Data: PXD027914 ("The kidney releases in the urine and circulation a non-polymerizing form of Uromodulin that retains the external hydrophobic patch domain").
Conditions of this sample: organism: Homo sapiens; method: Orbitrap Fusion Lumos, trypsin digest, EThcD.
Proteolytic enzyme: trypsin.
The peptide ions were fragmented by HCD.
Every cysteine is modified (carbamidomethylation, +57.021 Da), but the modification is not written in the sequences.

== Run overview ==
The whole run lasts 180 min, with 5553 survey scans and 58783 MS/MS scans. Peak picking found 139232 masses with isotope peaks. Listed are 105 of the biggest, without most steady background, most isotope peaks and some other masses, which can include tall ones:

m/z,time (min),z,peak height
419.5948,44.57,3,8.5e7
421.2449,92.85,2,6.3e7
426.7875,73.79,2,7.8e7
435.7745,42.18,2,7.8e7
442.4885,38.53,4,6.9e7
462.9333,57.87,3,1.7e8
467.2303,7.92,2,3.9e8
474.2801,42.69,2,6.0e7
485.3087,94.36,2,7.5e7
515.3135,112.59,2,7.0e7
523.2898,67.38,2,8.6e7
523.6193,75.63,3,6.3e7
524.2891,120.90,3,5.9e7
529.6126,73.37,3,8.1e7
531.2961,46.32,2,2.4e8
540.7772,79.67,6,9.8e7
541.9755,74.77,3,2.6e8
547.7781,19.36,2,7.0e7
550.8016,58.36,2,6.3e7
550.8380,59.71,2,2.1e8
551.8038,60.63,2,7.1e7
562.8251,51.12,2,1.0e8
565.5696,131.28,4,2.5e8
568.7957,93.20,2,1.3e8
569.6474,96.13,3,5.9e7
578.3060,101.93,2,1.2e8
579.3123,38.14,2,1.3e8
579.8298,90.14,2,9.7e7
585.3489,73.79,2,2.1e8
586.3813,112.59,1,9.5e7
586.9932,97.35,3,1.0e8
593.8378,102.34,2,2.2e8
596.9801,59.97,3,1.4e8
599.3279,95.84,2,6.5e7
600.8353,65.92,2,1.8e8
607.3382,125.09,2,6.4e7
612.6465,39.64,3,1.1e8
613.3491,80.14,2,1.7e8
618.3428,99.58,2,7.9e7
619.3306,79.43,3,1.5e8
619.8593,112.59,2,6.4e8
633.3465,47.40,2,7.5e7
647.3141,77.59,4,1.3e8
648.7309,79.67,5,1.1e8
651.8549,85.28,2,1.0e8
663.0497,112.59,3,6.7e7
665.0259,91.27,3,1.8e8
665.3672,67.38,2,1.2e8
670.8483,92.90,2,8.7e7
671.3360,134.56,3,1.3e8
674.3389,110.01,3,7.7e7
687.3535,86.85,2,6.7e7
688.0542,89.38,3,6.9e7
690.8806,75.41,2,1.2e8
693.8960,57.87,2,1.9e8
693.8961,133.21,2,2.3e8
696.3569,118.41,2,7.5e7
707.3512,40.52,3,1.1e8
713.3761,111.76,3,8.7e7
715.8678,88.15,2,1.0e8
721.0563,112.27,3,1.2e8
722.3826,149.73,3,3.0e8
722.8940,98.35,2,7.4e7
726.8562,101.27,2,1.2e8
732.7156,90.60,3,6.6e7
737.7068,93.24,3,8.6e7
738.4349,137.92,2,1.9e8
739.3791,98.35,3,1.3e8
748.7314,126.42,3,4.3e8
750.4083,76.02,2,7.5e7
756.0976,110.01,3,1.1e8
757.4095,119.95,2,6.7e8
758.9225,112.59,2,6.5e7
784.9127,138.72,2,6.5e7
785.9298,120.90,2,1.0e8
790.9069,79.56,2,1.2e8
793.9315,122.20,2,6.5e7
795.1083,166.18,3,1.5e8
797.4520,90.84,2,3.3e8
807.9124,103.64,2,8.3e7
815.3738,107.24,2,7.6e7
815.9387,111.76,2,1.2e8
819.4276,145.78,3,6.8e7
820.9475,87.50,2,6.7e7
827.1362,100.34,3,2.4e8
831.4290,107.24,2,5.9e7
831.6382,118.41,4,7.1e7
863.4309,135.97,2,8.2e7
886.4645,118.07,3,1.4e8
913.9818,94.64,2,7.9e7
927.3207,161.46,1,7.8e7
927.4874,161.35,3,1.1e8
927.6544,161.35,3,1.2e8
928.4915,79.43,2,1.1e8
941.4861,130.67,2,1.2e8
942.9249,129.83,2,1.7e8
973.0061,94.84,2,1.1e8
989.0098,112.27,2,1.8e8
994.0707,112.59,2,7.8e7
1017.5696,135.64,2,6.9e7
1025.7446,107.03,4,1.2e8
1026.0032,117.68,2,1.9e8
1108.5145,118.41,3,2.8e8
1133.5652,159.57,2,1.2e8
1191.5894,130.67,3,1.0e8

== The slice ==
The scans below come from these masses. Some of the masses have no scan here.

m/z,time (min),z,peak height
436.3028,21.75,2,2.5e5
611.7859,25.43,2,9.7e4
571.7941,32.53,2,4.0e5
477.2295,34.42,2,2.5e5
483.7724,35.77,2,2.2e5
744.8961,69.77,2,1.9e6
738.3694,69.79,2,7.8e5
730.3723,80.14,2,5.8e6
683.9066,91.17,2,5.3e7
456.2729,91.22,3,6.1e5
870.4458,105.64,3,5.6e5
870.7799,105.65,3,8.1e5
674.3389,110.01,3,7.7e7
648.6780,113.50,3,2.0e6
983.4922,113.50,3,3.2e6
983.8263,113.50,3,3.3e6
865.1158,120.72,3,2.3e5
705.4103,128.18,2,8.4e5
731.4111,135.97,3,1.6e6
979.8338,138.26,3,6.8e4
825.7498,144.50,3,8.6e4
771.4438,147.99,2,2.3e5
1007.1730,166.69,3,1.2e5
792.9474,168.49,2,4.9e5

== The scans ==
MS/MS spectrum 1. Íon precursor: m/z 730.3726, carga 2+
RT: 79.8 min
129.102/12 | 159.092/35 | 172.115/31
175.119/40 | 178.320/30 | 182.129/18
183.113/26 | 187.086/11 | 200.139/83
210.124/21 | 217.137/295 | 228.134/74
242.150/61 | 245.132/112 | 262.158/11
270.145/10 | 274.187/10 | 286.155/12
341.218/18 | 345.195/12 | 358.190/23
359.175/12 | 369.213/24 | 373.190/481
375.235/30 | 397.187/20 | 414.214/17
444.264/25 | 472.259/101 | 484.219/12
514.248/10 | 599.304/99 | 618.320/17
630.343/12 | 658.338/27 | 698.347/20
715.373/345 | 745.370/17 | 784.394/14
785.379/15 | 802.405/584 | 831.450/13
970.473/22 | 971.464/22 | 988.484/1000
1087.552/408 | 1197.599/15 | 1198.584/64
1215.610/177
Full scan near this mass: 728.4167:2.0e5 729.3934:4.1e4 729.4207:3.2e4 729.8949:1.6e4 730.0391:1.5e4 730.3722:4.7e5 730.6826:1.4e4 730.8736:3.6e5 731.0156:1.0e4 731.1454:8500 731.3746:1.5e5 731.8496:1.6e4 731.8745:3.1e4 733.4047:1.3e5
Explained peaks:
mz,ion
175.119,y1
274.187,y2
375.235,y3
618.320,y5
715.373,y6
358.190,y6^2
802.405,y7
988.484,y8
1087.552,y9
1215.610,y10
245.132,b2
373.190,b3
472.259,b4
658.338,b5
745.370,b6
698.347,y6-NH3
784.394,y7-H2O
785.379,y7-NH3
970.473,y8-H2O
971.464,y8-NH3
1197.599,y10-H2O
1198.584,y10-NH3
599.304,y10-H2O^2
217.137,a2
345.195,a3
444.264,a4
630.343,a5
200.139,int QV-CO
228.134,int QV
242.150,int IQ
286.155,int VW
341.218,int IQV
414.214,int QVW
159.092,Imm-W
Proposed sequence: MIQVWSPNETVR - 99%

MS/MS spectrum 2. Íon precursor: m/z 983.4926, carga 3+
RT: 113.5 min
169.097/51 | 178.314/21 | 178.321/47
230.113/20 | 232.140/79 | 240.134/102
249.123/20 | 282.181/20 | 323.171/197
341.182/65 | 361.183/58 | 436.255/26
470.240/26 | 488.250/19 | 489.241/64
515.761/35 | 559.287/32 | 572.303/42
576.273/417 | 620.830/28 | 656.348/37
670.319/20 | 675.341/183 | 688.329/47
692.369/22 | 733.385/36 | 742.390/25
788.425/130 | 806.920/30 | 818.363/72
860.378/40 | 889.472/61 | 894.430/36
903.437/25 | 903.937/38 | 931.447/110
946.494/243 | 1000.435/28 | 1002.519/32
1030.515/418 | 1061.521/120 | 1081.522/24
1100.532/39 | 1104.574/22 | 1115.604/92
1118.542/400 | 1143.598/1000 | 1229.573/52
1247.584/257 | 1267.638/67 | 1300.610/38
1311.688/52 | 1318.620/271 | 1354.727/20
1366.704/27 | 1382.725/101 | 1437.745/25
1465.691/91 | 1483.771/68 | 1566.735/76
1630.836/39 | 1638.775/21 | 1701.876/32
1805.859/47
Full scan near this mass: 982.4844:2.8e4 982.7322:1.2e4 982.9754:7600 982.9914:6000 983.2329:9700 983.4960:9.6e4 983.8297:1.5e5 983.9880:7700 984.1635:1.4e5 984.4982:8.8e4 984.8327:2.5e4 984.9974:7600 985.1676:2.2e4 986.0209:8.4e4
Explained peaks:
mz,ion
232.140,y2
361.183,y3
489.241,y4
576.273,y5
675.341,y6
788.425,y7
889.472,y8
946.494,y9
1061.521,y10
1118.542,y11
1247.584,y12
1318.620,y13
1465.691,y14
1566.735,y15
1805.859,y18
903.437,y18^2
818.363,b8
931.447,b9
1030.515,b10
515.761,b10^2
1143.598,b11
572.303,b11^2
620.830,b12^2
1311.688,b13
656.348,b13^2
1382.725,b14
1483.771,b15
742.390,b15^2
1630.836,b16
1701.876,b17
1100.532,y11-H2O
1229.573,y12-H2O
1300.610,y13-H2O
894.430,y18-H2O^2
733.385,b15-H2O^2
806.920,b16-H2O^2
1002.519,a10
1115.604,a11
1354.727,a14
169.097,int PA
240.134,int PAA
249.123,int TF
282.181,int LPA
341.182,int PAAT
488.250,int PAATF
559.287,int PAATFA
903.937,y18^2 iso1
Proposed sequence: TATSDRADLVLPAATFAEGDGTLVSQEGR - 99%

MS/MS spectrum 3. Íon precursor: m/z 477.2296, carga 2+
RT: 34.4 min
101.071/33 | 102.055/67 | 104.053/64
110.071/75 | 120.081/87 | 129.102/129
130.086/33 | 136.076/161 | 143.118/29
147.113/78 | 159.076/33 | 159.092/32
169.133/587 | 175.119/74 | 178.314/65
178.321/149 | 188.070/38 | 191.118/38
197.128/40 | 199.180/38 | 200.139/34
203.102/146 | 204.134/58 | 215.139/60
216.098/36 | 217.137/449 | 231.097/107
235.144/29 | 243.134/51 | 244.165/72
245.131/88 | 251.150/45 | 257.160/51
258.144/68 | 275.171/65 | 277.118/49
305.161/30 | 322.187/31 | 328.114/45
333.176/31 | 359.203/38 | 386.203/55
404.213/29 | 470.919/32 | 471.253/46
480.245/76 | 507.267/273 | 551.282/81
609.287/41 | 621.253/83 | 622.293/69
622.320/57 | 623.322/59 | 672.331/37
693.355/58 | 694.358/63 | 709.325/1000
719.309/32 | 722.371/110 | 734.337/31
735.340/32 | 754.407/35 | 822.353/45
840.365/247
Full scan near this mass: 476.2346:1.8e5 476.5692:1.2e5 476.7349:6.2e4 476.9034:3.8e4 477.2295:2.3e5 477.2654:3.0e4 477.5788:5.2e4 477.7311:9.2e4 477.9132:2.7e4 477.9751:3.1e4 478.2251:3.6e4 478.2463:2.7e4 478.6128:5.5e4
Explained peaks:
mz,ion
175.119,y1
322.187,y2
507.267,y4
622.293,y5
709.325,y6
840.365,y7
245.131,b2
305.161,y2-NH3
822.353,y7-H2O
217.137,a2
104.053,Imm-M
120.081,Imm-F
Proposed sequence: LMSDANFR - 99%
Probable second peptide in the scan: M(+15.99)KDTELAAFEQK (3+, m/z 476.23): y1 147.113, y2 275.171, y3 404.213, y4 551.282, b5 621.253, y5 622.320, y6 693.355, b6 734.337

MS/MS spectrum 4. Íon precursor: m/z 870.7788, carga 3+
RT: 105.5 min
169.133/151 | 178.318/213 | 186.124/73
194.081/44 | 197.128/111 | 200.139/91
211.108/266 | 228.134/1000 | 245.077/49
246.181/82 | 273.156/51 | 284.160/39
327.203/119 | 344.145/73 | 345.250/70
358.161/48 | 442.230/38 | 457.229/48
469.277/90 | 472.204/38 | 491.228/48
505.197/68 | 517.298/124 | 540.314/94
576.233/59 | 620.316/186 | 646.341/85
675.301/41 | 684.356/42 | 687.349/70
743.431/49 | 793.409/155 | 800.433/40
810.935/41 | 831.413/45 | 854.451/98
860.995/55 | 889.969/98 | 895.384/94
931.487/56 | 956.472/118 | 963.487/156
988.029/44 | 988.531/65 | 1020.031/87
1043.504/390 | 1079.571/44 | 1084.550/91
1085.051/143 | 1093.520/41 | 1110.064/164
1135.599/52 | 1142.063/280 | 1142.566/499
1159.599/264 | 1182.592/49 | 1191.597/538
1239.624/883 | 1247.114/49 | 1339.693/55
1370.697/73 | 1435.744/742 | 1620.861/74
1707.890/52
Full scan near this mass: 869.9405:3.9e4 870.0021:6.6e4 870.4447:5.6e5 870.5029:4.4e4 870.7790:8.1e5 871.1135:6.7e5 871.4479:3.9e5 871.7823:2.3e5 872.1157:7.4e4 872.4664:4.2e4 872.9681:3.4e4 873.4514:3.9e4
Explained peaks:
mz,ion
246.181,y2
345.250,y3
517.298,y5
646.341,y6
793.409,y7
956.472,y8
1043.504,y9
1142.566,y10
1239.624,y11
620.316,y11^2
1435.744,y13
1620.861,y15
810.935,y15^2
1707.890,y16
854.451,y16^2
889.969,y17^2
963.487,y18^2
1020.031,y19^2
1084.550,y20^2
1142.063,y21^2
1191.597,y22^2
228.134,b2
327.203,b3
442.230,b4
684.356,b6
1370.697,b13
931.487,y18-CH4SO^2
988.029,y19-CH4SO^2
1110.064,y21-CH4SO^2
1159.599,y22-CH4SO^2
1247.114,y23-NH3^2
211.108,b2-NH3
200.139,a2
169.133,int PV-CO
186.124,int GK
197.128,int PV
245.077,int DE
273.156,int SGK
284.160,int PVS
344.145,int VDE
358.161,int DEL
457.229,int VDEL
472.204,int QVDE
505.197,int DELM(+15.99)
988.531,y19-CH4SO^2 iso1
1085.051,y20^2 iso1
Proposed sequence: VQVDELM(+15.99)ASGKPVPVSYFEGDVVK isolated at M+1 - 99%

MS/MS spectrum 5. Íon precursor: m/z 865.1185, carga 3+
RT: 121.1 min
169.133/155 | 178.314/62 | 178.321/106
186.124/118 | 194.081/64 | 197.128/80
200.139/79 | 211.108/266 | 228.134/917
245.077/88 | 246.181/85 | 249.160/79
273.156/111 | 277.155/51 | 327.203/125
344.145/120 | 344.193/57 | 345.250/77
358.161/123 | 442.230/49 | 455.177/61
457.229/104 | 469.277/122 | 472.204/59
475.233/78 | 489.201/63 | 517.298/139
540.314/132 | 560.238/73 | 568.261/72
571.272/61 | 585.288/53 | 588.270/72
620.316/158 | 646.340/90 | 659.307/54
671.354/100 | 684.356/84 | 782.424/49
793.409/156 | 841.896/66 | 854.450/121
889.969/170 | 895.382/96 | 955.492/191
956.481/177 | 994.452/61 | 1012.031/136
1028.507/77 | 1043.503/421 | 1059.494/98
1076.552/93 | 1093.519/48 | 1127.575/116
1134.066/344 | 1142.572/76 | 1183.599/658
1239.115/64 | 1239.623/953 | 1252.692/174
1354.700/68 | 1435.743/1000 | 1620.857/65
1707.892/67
Explained peaks:
mz,ion
246.181,y2
345.250,y3
517.298,y5
646.340,y6
793.409,y7
1043.503,y9
1142.572,y10
1239.623,y11
620.316,y11^2
1435.743,y13
782.424,y14^2
1620.857,y15
1707.892,y16
854.450,y16^2
889.969,y17^2
955.492,y18^2
1012.031,y19^2
1076.552,y20^2
1134.066,y21^2
1183.599,y22^2
228.134,b2
327.203,b3
442.230,b4
571.272,b5
684.356,b6
1354.700,b13
1239.115,y23-NH3^2
211.108,b2-NH3
200.139,a2
169.133,int PV-CO
186.124,int GK
197.128,int PV
245.077,int DE
273.156,int SGK
344.145,int VDE
344.193,int ASGK
358.161,int DEL
457.229,int VDEL
472.204,int QVDE
489.201,int DELM
Proposed sequence: VQVDELMASGKPVPVSYFEGDVVK - 90%

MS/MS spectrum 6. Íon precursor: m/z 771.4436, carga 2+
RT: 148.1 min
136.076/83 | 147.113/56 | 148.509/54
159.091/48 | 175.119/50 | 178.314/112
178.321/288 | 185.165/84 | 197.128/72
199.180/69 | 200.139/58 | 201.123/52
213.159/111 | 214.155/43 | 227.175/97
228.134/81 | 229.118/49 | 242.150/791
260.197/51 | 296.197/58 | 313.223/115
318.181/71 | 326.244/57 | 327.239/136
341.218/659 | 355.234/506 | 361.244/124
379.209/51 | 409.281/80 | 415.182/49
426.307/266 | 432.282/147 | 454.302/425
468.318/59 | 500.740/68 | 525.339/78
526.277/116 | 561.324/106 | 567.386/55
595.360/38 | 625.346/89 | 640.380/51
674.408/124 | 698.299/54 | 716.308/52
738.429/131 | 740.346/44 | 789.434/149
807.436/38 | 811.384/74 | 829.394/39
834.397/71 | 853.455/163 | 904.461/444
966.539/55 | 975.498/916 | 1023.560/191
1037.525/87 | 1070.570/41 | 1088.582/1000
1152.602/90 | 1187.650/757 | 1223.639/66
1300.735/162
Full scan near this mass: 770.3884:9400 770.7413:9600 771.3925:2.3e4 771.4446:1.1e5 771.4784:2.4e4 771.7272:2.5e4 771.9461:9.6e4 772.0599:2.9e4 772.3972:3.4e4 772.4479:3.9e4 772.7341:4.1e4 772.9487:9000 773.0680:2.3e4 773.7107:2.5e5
Explained peaks:
mz,ion
147.113,y1
260.197,y2
361.244,y3
432.282,y4
561.324,y5
674.408,y6
789.434,y7
904.461,y8
975.498,y9
1088.582,y10
1187.650,y11
1300.735,y12
242.150,b3
355.234,b4
454.302,b5
567.386,b6
1070.570,y10-H2O
214.155,a3
327.239,a4
426.307,a5
185.165,int IV-CO
199.180,int II-CO
201.123,int DI-CO
213.159,int IV
227.175,int II
229.118,int DI
326.244,int IIV
415.182,int LADD
Proposed sequence: GAIIVLADDIEATLK - 99%

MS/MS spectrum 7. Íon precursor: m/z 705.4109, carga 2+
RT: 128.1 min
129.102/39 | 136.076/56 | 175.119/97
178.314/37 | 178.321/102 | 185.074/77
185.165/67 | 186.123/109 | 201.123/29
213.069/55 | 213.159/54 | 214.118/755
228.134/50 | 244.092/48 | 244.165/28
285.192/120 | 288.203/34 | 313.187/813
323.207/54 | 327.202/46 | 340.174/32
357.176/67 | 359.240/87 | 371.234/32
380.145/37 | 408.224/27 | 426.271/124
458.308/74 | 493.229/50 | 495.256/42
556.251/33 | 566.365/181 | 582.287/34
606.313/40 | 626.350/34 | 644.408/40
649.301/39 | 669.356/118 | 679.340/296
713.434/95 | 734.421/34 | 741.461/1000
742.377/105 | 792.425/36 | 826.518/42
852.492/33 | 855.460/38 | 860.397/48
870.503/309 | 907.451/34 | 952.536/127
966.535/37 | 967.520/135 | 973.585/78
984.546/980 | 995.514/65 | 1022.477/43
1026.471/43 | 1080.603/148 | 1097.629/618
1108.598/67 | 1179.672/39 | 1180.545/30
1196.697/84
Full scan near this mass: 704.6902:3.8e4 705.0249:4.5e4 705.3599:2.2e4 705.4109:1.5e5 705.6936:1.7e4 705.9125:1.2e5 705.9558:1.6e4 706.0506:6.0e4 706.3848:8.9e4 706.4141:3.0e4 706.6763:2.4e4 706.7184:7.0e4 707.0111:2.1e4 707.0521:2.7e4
Explained peaks:
mz,ion
175.119,y1
288.203,y2
359.240,y3
458.308,y4
644.408,y6
741.461,y7
371.234,y7^2
870.503,y8
984.546,y9
1097.629,y10
1196.697,y11
214.118,b2
313.187,b3
426.271,b4
669.356,b6
852.492,y8-H2O
966.535,y9-H2O
967.520,y9-NH3
1080.603,y10-NH3
1179.672,y11-NH3
186.123,a2
285.192,a3
185.165,int IV-CO
213.159,int IV
228.134,int LN
244.092,int NE
327.202,int VLN
357.176,int LNE
Proposed sequence: (+43.01)-GIVLNEPSVVAIR - 90%

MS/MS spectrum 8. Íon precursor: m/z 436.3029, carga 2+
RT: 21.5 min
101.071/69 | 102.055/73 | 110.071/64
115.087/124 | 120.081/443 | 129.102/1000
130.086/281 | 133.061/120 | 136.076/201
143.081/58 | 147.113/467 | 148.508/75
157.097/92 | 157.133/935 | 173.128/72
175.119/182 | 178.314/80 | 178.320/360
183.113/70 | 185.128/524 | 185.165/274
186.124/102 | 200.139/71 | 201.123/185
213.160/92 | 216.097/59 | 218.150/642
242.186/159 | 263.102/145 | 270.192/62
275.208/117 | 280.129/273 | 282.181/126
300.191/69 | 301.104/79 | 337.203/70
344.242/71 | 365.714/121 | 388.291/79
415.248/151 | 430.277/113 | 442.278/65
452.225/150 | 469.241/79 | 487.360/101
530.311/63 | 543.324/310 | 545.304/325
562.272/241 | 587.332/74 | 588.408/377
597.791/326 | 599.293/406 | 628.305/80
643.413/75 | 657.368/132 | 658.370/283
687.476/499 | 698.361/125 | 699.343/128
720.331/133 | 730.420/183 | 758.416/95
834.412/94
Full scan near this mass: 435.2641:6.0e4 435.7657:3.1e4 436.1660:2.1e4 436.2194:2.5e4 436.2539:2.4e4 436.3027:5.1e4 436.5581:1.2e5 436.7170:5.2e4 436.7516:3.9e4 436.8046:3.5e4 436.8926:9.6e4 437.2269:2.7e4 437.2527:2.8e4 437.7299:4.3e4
Explained peaks:
mz,ion
147.113,y1
275.208,y2
388.291,y3
487.360,y4
588.408,y5
687.476,y6
344.242,y6^2
185.128,b2
129.102,y1-H2O
130.086,y1-NH3
157.133,a2
282.181,int VTV-H2O
300.191,int VTV
Proposed sequence: ALVTVLKK - 99%

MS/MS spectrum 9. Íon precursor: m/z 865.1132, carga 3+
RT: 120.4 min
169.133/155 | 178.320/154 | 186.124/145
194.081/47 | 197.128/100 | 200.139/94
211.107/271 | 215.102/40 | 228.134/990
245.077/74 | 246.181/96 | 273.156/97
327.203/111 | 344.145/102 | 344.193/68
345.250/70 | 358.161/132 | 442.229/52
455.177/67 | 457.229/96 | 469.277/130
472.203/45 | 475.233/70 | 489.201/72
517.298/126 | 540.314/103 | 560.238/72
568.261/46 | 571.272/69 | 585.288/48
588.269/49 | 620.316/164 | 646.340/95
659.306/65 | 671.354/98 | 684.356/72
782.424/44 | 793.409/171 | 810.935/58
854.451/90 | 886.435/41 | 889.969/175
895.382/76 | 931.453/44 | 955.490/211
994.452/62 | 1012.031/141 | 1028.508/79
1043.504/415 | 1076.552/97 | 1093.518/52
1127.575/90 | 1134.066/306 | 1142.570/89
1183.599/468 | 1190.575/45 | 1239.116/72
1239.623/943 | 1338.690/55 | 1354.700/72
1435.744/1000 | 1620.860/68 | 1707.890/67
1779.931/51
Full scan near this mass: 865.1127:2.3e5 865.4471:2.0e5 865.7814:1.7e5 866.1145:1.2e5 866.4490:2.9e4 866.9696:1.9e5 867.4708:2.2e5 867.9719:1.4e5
Same precursor as scan 5. Recurring here: scan 5's y16, y16^2, y17^2, y18^2, y19^2, y20^2, y21^2 and y22^2.
Explained peaks:
mz,ion
246.181,y2
345.250,y3
517.298,y5
646.340,y6
793.409,y7
1043.504,y9
1142.570,y10
1239.623,y11
620.316,y11^2
1338.690,y12
1435.744,y13
782.424,y14^2
1620.860,y15
810.935,y15^2
1707.890,y16
854.451,y16^2
889.969,y17^2
955.490,y18^2
1012.031,y19^2
1076.552,y20^2
1134.066,y21^2
1183.599,y22^2
228.134,b2
327.203,b3
442.229,b4
571.272,b5
684.356,b6
886.435,b8
1354.700,b13
1239.116,y23-NH3^2
211.107,b2-NH3
200.139,a2
169.133,int PV-CO
186.124,int GK
197.128,int PV
215.102,int VD
245.077,int DE
273.156,int SGK
344.145,int VDE
344.193,int ASGK
358.161,int DEL
457.229,int VDEL
472.203,int QVDE
489.201,int DELM
Proposed sequence: VQVDELMASGKPVPVSYFEGDVVK - 99%

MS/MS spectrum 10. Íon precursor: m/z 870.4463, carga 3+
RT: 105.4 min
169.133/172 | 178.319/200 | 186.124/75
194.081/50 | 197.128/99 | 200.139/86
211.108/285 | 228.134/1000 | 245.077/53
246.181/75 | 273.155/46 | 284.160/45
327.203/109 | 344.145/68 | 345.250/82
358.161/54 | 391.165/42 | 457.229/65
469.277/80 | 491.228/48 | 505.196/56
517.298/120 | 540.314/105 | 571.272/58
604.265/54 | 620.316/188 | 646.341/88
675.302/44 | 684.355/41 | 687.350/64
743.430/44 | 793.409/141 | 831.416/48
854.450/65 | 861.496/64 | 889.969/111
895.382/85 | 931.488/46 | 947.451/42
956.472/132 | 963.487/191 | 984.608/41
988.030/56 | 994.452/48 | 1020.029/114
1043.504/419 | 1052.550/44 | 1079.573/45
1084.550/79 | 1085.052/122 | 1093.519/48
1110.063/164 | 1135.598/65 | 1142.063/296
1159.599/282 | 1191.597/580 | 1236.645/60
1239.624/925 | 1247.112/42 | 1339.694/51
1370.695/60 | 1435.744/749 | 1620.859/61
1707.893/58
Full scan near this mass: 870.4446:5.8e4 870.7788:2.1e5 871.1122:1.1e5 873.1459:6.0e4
Compared with scan 5, this peptide measures about 15.98 Da heavier. The peaks in common include scan 5's y9, y11, y11^2, y13, y15, y16, y16^2 and y17^2. Shifted by that mass, divided by the ion's charge: scan 5's b13 to 1370.695, y18^2 to 963.487, y19^2 to 1020.029, y20^2 to 1084.550, y21^2 to 1142.063.
Explained peaks:
mz,ion
246.181,y2
345.250,y3
517.298,y5
646.341,y6
793.409,y7
956.472,y8
1043.504,y9
1239.624,y11
620.316,y11^2
1435.744,y13
1620.859,y15
1707.893,y16
854.450,y16^2
889.969,y17^2
963.487,y18^2
1020.029,y19^2
1084.550,y20^2
1142.063,y21^2
1191.597,y22^2
228.134,b2
327.203,b3
571.272,b5
684.355,b6
1370.695,b13
931.488,y18-CH4SO^2
988.030,y19-CH4SO^2
1052.550,y20-CH4SO^2
1110.063,y21-CH4SO^2
1159.599,y22-CH4SO^2
1247.112,y23-NH3^2
211.108,b2-NH3
200.139,a2
169.133,int PV-CO
186.124,int GK
197.128,int PV
245.077,int DE
273.155,int SGK
284.160,int PVS
344.145,int VDE
358.161,int DEL
457.229,int VDEL
505.196,int DELM(+15.99)
1085.052,y20^2 iso1
Proposed sequence: VQVDELM(+15.99)ASGKPVPVSYFEGDVVK - 99%

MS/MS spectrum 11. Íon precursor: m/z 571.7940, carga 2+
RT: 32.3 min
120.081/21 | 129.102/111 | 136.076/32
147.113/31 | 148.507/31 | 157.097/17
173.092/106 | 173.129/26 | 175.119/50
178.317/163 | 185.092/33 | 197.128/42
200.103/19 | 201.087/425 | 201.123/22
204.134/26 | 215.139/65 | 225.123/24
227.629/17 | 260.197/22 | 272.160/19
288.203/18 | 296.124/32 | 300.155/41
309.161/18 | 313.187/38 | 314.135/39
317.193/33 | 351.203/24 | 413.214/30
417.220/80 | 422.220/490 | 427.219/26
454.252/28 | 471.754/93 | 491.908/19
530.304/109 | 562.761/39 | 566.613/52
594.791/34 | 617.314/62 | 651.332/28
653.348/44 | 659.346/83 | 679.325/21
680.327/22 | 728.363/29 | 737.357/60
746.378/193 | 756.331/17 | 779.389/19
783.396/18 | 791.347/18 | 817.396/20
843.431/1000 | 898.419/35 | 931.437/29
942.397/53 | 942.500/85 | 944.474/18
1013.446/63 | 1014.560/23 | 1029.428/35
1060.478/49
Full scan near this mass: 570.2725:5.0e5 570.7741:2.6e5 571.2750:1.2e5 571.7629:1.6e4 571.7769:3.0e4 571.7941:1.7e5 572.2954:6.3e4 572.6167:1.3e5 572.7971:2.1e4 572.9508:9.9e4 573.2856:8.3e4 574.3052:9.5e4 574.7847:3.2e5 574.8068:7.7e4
Explained peaks:
mz,ion
175.119,y1
417.220,y4
530.304,y5
659.346,y6
746.378,y7
843.431,y8
422.220,y8^2
942.500,y9
471.754,y9^2
201.087,b2
300.155,b3
728.363,y7-H2O
413.214,y8-H2O^2
173.092,a2
272.160,a3
157.097,int PS-CO
185.092,int PS
197.128,int VP
296.124,int PSE-H2O
314.135,int PSE
427.219,int PSEL
Proposed sequence: AEVPSELGGQR - 99%
Probable second peptide in the scan: ELGDLKENAEYHAAR (3+, m/z 572.62): y3 317.193, y4 454.252, y5 617.314, y7 817.396, y8 931.437, y9 1060.478

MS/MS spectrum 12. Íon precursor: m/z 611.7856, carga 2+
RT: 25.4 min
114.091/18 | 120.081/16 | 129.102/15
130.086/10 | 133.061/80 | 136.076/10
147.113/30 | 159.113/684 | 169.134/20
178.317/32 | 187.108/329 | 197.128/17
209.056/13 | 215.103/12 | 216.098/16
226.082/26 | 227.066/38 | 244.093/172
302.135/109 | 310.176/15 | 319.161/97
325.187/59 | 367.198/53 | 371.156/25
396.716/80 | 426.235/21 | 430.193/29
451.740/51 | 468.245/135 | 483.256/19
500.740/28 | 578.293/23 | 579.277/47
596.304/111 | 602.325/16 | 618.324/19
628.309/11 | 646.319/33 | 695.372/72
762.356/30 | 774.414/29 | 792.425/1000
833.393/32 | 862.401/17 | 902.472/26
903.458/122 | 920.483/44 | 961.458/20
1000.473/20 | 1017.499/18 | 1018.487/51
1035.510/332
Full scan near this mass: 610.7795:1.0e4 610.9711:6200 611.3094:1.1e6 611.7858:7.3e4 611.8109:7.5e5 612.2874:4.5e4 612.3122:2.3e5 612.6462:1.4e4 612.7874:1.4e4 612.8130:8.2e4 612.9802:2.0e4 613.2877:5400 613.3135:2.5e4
Explained peaks:
mz,ion
602.325,y5
762.356,y6
833.393,y7
961.458,y8
120.081,Imm-F
Proposed sequence: FNQACGLEQR - 90%
Probable second peptide in the scan: SVDQPVQTGYK (2+, m/z 611.31): y1 147.113, b2 187.108, b3 302.135, y2 310.176, y3 367.198, b4 430.193, y4 468.245, y5 596.304, y6 695.372, y7 792.425, y8 920.483, y9 1035.510

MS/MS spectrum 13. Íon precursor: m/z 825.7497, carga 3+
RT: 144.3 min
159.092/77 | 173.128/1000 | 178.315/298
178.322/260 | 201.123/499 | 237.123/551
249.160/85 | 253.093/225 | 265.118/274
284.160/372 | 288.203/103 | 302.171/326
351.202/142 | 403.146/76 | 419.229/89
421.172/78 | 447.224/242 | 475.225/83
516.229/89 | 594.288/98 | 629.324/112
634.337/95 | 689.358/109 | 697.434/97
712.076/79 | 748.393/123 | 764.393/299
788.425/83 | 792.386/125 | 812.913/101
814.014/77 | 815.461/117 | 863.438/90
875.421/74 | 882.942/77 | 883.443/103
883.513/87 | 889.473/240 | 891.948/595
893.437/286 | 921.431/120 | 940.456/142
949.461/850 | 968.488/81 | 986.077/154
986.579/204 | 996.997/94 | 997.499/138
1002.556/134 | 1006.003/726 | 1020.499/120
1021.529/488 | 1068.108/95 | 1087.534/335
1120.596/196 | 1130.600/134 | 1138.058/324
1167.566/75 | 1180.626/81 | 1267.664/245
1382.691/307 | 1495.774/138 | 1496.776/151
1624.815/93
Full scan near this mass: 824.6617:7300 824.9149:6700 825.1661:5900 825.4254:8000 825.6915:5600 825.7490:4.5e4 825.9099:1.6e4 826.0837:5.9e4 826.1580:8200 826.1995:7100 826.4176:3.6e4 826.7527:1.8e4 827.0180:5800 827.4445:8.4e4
Explained peaks:
mz,ion
351.202,y3
594.288,y5
764.393,y7
893.437,y8
447.224,y8^2
1021.529,y9
1120.596,y10
1267.664,y11
634.337,y11^2
1382.691,y12
1495.774,y13
748.393,y13^2
1624.815,y14
812.913,y14^2
863.438,y15^2
891.948,y16^2
949.461,y17^2
1006.003,y18^2
1087.534,y19^2
1138.058,y20^2
201.123,b2
302.171,b3
689.358,y6-H2O
875.421,y8-H2O
882.942,y16-H2O^2
883.443,y16-NH3^2
940.456,y17-H2O^2
996.997,y18-H2O^2
997.499,y18-NH3^2
284.160,b3-H2O
173.128,a2
237.123,int TY-CO
265.118,int TY
403.146,int DGTE
1496.776,y13 iso1
Proposed sequence: SLTYLDGTELDFVKEGLNEGFK - 99%

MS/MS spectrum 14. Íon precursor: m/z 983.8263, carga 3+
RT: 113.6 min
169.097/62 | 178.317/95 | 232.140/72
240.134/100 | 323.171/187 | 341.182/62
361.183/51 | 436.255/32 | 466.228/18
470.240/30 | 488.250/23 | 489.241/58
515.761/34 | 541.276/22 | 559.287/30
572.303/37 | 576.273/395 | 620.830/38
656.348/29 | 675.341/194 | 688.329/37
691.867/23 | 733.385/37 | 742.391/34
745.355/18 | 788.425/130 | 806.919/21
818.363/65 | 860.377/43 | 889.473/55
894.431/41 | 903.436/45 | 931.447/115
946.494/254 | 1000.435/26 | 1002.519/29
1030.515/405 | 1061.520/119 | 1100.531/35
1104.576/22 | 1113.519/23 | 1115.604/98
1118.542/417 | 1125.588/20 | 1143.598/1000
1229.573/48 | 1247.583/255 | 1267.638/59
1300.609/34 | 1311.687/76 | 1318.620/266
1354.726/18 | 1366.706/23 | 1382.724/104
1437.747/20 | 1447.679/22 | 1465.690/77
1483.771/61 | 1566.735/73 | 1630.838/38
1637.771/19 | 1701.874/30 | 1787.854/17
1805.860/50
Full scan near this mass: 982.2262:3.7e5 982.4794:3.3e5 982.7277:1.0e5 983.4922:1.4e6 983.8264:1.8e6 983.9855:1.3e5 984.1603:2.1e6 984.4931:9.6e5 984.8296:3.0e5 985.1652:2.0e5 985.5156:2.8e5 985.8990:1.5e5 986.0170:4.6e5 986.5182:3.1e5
Explained peaks:
mz,ion
232.140,y2
361.183,y3
489.241,y4
576.273,y5
675.341,y6
788.425,y7
889.473,y8
946.494,y9
1061.520,y10
1118.542,y11
1247.583,y12
1318.620,y13
1465.690,y14
1566.735,y15
1637.771,y16
1805.860,y18
903.436,y18^2
818.363,b8
931.447,b9
466.228,b9^2
1030.515,b10
515.761,b10^2
1143.598,b11
572.303,b11^2
620.830,b12^2
1311.687,b13
656.348,b13^2
1382.724,b14
691.867,b14^2
1483.771,b15
742.391,b15^2
1630.838,b16
1701.874,b17
1100.531,y11-H2O
1229.573,y12-H2O
1300.609,y13-H2O
1447.679,y14-H2O
1787.854,y18-H2O
894.431,y18-H2O^2
1125.588,b11-H2O
733.385,b15-H2O^2
806.919,b16-H2O^2
1002.519,a10
1115.604,a11
1354.726,a14
169.097,int PA
240.134,int PAA
341.182,int PAAT
488.250,int PAATF
559.287,int PAATFA
Proposed sequence: TATSDRADLVLPAATFAEGDGTLVSQEGR isolated at M+1 - 99%

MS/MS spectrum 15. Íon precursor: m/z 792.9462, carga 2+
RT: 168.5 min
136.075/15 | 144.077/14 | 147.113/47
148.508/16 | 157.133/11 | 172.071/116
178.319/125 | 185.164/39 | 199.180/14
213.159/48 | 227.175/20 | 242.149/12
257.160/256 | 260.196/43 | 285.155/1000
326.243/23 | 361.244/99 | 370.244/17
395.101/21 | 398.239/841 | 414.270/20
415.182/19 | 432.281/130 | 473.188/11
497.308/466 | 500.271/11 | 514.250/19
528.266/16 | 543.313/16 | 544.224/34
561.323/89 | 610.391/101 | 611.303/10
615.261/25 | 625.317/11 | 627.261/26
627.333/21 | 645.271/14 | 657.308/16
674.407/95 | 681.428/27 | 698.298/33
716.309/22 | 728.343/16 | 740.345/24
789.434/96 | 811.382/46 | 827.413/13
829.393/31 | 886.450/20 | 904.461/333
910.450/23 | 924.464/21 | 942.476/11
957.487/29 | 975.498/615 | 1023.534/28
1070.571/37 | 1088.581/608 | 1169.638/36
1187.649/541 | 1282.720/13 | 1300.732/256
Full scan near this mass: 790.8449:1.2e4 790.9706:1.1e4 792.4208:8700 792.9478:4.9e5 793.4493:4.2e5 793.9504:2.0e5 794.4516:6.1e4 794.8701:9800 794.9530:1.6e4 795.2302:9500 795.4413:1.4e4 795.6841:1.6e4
Against scan 6, the neutral mass is about 43.01 Da heavier. Shared peaks include that scan's y5, y6, y7, y8, y9, y10, y11 and y12. Shifted by that mass: scan 6's b3 to 285.155, b4 to 398.239, b5 to 497.308, b6 to 610.391.
Explained peaks:
mz,ion
147.113,y1
260.196,y2
361.244,y3
432.281,y4
561.323,y5
674.407,y6
789.434,y7
904.461,y8
975.498,y9
1088.581,y10
1187.649,y11
1300.732,y12
172.071,b2
285.155,b3
398.239,b4
497.308,b5
610.391,b6
681.428,b7
414.270,y4-H2O
543.313,y5-H2O
886.450,y8-H2O
957.487,y9-H2O
1070.571,y10-H2O
1169.638,y11-H2O
1282.720,y12-H2O
144.077,a2
257.160,a3
370.244,a4
185.164,int IV-CO
199.180,int II-CO
213.159,int IV
227.175,int II
326.243,int IIV
415.182,int LADD
473.188,int DDIE
Proposed sequence: (+43.01)-GAIIVLADDIEATLK - 90%

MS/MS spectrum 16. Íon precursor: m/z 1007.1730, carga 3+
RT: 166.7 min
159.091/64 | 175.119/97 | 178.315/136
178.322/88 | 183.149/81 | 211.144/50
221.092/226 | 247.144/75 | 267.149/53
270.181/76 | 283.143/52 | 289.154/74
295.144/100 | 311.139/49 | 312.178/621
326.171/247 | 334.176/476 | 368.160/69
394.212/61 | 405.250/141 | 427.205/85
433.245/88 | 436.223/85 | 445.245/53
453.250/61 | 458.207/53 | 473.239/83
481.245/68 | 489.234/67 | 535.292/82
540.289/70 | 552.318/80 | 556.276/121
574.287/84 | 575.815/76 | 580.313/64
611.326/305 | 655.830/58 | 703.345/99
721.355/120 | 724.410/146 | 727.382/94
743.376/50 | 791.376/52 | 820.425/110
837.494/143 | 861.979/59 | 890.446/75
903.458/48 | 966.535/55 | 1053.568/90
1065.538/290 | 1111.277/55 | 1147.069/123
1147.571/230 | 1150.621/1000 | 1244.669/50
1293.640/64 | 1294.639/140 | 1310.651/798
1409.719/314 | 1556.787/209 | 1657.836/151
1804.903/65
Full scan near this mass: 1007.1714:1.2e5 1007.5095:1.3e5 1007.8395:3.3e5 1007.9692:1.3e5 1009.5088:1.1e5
Explained peaks:
mz,ion
175.119,y1
312.178,y2
427.205,y3
540.289,y4
611.326,y5
724.410,y6
837.494,y7
966.535,y8
1053.568,y9
1150.621,y10
575.815,y10^2
1310.651,y11
655.830,y11^2
1409.719,y12
1556.787,y13
1657.836,y14
1804.903,y15
1065.538,y18^2
1147.069,y19^2
221.092,b2
334.176,b3
433.245,b4
580.313,b5
727.382,b6
890.446,b7
405.250,a4
552.318,a5
183.149,int PL-CO
211.144,int PL
247.144,int VF
267.149,int FF-CO
270.181,int GLV
283.143,int FY-CO
295.144,int FF
311.139,int FY
326.171,int PLD
394.212,int VFF
458.207,int FFY
473.239,int PLDF
489.234,int YPLD
574.287,int PLDFT
721.355,int PLDFTF
1147.571,y19^2 iso1
Proposed sequence: YGLVFFYPLDFTFVCPSELIALDHR - 99%

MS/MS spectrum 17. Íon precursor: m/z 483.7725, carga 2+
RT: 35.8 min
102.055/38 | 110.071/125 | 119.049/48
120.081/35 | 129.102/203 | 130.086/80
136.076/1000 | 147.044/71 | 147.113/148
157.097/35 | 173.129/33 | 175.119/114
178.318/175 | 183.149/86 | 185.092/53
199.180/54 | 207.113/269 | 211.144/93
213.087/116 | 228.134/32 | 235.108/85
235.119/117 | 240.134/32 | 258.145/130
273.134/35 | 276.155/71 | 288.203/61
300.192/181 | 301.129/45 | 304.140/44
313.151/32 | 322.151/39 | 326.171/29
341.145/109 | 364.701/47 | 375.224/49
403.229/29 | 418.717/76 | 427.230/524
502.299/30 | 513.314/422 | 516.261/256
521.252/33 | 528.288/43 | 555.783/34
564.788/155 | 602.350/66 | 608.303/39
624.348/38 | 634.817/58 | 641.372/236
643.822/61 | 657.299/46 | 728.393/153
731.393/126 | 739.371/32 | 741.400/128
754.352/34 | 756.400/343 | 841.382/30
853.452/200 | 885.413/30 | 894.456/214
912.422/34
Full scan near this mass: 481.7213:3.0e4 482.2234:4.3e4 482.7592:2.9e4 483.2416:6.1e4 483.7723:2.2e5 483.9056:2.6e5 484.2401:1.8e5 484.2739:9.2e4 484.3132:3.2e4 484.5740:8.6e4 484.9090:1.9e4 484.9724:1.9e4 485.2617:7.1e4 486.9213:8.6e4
Explained peaks:
mz,ion
175.119,y1
288.203,y2
513.314,y4
641.372,y5
756.400,y6
853.452,y7
427.230,y7^2
211.144,b2
326.171,b3
624.348,y5-NH3
739.371,y6-NH3
418.717,y7-NH3^2
183.149,a2
341.145,int PDQ
Proposed sequence: LPDQPQLR - 99%
Probable second peptide in the scan: YASPHYEGGLVEK (3+, m/z 483.91): y1 147.113, b2 235.108, y2 276.155, y3 375.224, y6 602.350, y7 731.393, y8 894.456

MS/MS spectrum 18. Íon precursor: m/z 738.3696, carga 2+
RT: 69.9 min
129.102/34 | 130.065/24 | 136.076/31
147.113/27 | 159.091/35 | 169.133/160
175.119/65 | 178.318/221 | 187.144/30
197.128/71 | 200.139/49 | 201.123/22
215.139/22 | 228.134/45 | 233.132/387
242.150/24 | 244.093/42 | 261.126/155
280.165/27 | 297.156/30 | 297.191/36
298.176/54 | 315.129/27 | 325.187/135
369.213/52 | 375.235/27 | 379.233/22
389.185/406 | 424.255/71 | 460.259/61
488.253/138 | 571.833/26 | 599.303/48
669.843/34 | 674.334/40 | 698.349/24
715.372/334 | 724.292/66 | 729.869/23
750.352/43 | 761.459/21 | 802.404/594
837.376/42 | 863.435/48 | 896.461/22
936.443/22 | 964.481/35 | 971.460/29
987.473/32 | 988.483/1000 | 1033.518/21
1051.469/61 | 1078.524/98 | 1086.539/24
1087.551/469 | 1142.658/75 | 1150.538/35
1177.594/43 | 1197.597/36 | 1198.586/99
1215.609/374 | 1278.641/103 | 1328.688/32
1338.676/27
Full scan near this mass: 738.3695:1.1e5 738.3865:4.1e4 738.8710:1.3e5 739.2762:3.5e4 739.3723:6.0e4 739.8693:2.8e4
Against scan 1, this peptide measures about 15.99 Da heavier. Shared peaks include that scan's y1, y3, y6, y7, y8, y9 and y10. Moved by the same mass: scan 1's b2 to 261.126, b3 to 389.185, b4 to 488.253, b5 to 674.334.
Explained peaks:
mz,ion
175.119,y1
375.235,y3
715.372,y6
802.404,y7
988.483,y8
1087.551,y9
1215.609,y10
1328.688,y11
261.126,b2
389.185,b3
488.253,b4
674.334,b5
698.349,y6-NH3
971.460,y8-NH3
1197.597,y10-H2O
1198.586,y10-NH3
599.303,y10-H2O^2
197.128,b2-CH4SO
325.187,b3-CH4SO
424.255,b4-CH4SO
233.132,a2
460.259,a4
200.139,int QV-CO
201.123,int TV
228.134,int QV
242.150,int IQ
244.093,int NE
159.091,Imm-W
Proposed sequence: M(+15.99)IQVWSPNETVR - 99%

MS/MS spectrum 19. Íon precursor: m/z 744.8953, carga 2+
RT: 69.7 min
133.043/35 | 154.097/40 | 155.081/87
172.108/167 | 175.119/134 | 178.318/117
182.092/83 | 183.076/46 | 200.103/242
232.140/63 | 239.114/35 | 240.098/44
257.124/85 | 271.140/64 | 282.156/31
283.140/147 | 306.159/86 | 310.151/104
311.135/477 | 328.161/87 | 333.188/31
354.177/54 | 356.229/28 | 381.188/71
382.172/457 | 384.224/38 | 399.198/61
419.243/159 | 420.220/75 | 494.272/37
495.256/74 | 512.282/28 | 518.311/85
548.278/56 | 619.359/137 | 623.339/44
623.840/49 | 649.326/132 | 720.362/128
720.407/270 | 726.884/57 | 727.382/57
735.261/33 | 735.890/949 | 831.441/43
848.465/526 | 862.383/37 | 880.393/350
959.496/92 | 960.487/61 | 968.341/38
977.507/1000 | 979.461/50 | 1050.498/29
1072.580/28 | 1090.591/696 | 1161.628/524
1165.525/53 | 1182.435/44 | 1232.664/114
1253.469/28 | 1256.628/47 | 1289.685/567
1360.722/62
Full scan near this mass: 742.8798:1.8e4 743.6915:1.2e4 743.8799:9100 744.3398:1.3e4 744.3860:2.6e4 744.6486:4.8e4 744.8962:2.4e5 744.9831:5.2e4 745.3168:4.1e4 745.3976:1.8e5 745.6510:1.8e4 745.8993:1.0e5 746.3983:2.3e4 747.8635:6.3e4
Explained peaks:
mz,ion
175.119,y1
306.159,y2
419.243,y3
518.311,y4
619.359,y5
720.407,y6
848.465,y7
977.507,y8
1090.591,y9
1161.628,y10
1232.664,y11
1289.685,y12
1360.722,y13
200.103,b2
257.124,b3
328.161,b4
399.198,b5
512.282,b6
831.441,y7-NH3
959.496,y8-H2O
960.487,y8-NH3
1072.580,y9-H2O
182.092,b2-H2O
183.076,b2-NH3
239.114,b3-H2O
240.098,b3-NH3
310.151,b4-H2O
311.135,b4-NH3
381.188,b5-H2O
382.172,b5-NH3
494.272,b6-H2O
495.256,b6-NH3
172.108,a2
735.890,p-H2O^2
271.140,int AGAA
Proposed sequence: QAGAALEQTTVLMR - 99%
Probable second peptide in the scan: DGFGASGSCEVDAVCATQSGTR (3+, m/z 744.65): y3 333.188, y4 420.220, y5 548.278, y6 649.326, y7 720.362, y8 880.393, b10 968.341, y9 979.461, y10 1050.498, y11 1165.525, b12 1182.435, b13 1253.469

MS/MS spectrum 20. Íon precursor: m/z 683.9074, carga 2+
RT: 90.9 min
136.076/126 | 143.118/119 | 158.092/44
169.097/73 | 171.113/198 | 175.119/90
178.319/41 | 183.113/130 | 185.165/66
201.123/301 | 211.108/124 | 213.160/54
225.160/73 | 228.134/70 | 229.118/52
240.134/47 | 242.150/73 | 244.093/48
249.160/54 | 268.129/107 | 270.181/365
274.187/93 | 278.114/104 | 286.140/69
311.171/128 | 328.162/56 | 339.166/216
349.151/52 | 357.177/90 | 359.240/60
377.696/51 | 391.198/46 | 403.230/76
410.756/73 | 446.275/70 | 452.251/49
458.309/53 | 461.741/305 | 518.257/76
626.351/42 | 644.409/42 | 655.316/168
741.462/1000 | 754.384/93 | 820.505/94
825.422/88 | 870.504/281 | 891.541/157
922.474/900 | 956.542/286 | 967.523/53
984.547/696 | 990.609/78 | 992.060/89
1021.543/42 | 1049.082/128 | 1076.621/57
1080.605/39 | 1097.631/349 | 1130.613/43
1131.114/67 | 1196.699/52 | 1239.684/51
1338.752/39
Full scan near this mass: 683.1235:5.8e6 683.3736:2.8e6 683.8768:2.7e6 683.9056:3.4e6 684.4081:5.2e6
Against scan 7, the neutral mass is about 43.01 Da lighter. Shared peaks include scan 7's y3, y4, y6, y7, y8, y9, y10 and y11. Moved by the same mass: scan 7's b2 to 171.113, b3 to 270.181, b6 to 626.351.
Explained peaks:
mz,ion
175.119,y1
359.240,y3
458.309,y4
644.409,y6
741.462,y7
870.504,y8
984.547,y9
1097.631,y10
1196.699,y11
171.113,b2
270.181,b3
626.351,b6
158.092,y1-NH3
967.523,y9-NH3
1080.605,y10-NH3
143.118,a2
Proposed sequence: GIVLNEPSVVAIR - 99%
Probable second peptide in the scan: EVGALYNAPVTRPVVAAVPAVHDEVR (4+, m/z 683.12): b2 229.118, y2 274.187, b3 286.140, b4 357.177, y3 403.230, y4 518.257, y5 655.316, y6 754.384, y7 825.422, y8 922.474, y9 1021.543

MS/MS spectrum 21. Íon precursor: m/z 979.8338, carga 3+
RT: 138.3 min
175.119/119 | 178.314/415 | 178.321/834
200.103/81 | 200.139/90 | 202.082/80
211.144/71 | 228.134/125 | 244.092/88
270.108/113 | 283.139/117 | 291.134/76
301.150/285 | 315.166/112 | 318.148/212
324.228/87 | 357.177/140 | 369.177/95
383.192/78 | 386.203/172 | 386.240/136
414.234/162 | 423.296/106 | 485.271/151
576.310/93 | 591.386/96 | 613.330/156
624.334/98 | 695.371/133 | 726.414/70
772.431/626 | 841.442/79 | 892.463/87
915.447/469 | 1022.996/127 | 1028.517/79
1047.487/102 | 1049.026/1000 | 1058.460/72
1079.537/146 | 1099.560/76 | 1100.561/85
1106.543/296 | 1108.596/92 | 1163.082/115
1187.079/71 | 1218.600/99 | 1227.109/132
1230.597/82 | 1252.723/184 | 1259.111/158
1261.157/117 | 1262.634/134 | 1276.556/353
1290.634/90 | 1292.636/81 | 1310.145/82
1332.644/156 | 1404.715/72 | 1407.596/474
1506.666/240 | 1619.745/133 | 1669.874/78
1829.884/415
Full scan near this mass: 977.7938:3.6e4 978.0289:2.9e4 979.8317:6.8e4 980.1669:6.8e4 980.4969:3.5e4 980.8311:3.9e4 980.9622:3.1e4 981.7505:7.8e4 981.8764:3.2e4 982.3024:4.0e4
Explained peaks:
mz,ion
175.119,y1
576.310,y5
772.431,y7
1047.487,y9
1276.556,y12
1407.596,y13
1506.666,y14
1619.745,y15
1829.884,y17
915.447,y17^2
1049.026,y20^2
1106.543,y21^2
1163.082,y22^2
1227.109,y23^2
1262.634,y24^2
301.150,b3
414.234,b4
485.271,b5
613.330,b6
726.414,b7
841.442,b8
1108.596,b11
1218.600,y23-NH3^2
283.139,b3-H2O
386.240,a4
200.103,int AQ
200.139,int NL-CO
202.082,int SN
211.144,int LP
228.134,int NL
270.108,int DPG
315.166,int SNL
324.228,int LPI
357.177,int QID
383.192,int IDPG
386.203,int SNLA
423.296,int PILV
591.386,int PGLPIL
Proposed sequence: VSNLAQIDPGLPILVMGGDCDPVSEGKR - 99%

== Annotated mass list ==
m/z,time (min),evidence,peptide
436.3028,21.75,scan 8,ALVTVLKK
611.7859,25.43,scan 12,FNQACGLEQR
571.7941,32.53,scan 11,AEVPSELGGQR
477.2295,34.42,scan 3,LMSDANFR
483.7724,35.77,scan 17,LPDQPQLR
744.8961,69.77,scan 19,QAGAALEQTTVLMR
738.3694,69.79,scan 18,M(+15.99)IQVWSPNETVR
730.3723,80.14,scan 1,MIQVWSPNETVR
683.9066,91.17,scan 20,GIVLNEPSVVAIR
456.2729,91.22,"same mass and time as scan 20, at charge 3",GIVLNEPSVVAIR
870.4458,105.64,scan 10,VQVDELM(+15.99)ASGKPVPVSYFEGDVVK
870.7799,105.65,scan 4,VQVDELM(+15.99)ASGKPVPVSYFEGDVVK isolated at M+1
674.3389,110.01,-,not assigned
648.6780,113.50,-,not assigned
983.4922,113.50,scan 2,TATSDRADLVLPAATFAEGDGTLVSQEGR
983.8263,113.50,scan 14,TATSDRADLVLPAATFAEGDGTLVSQEGR isolated at M+1
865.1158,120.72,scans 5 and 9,VQVDELMASGKPVPVSYFEGDVVK
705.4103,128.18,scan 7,(+43.01)-GIVLNEPSVVAIR
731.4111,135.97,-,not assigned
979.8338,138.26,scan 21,VSNLAQIDPGLPILVMGGDCDPVSEGKR
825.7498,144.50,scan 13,SLTYLDGTELDFVKEGLNEGFK
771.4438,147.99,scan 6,GAIIVLADDIEATLK
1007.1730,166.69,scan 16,YGLVFFYPLDFTFVCPSELIALDHR
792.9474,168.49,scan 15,(+43.01)-GAIIVLADDIEATLK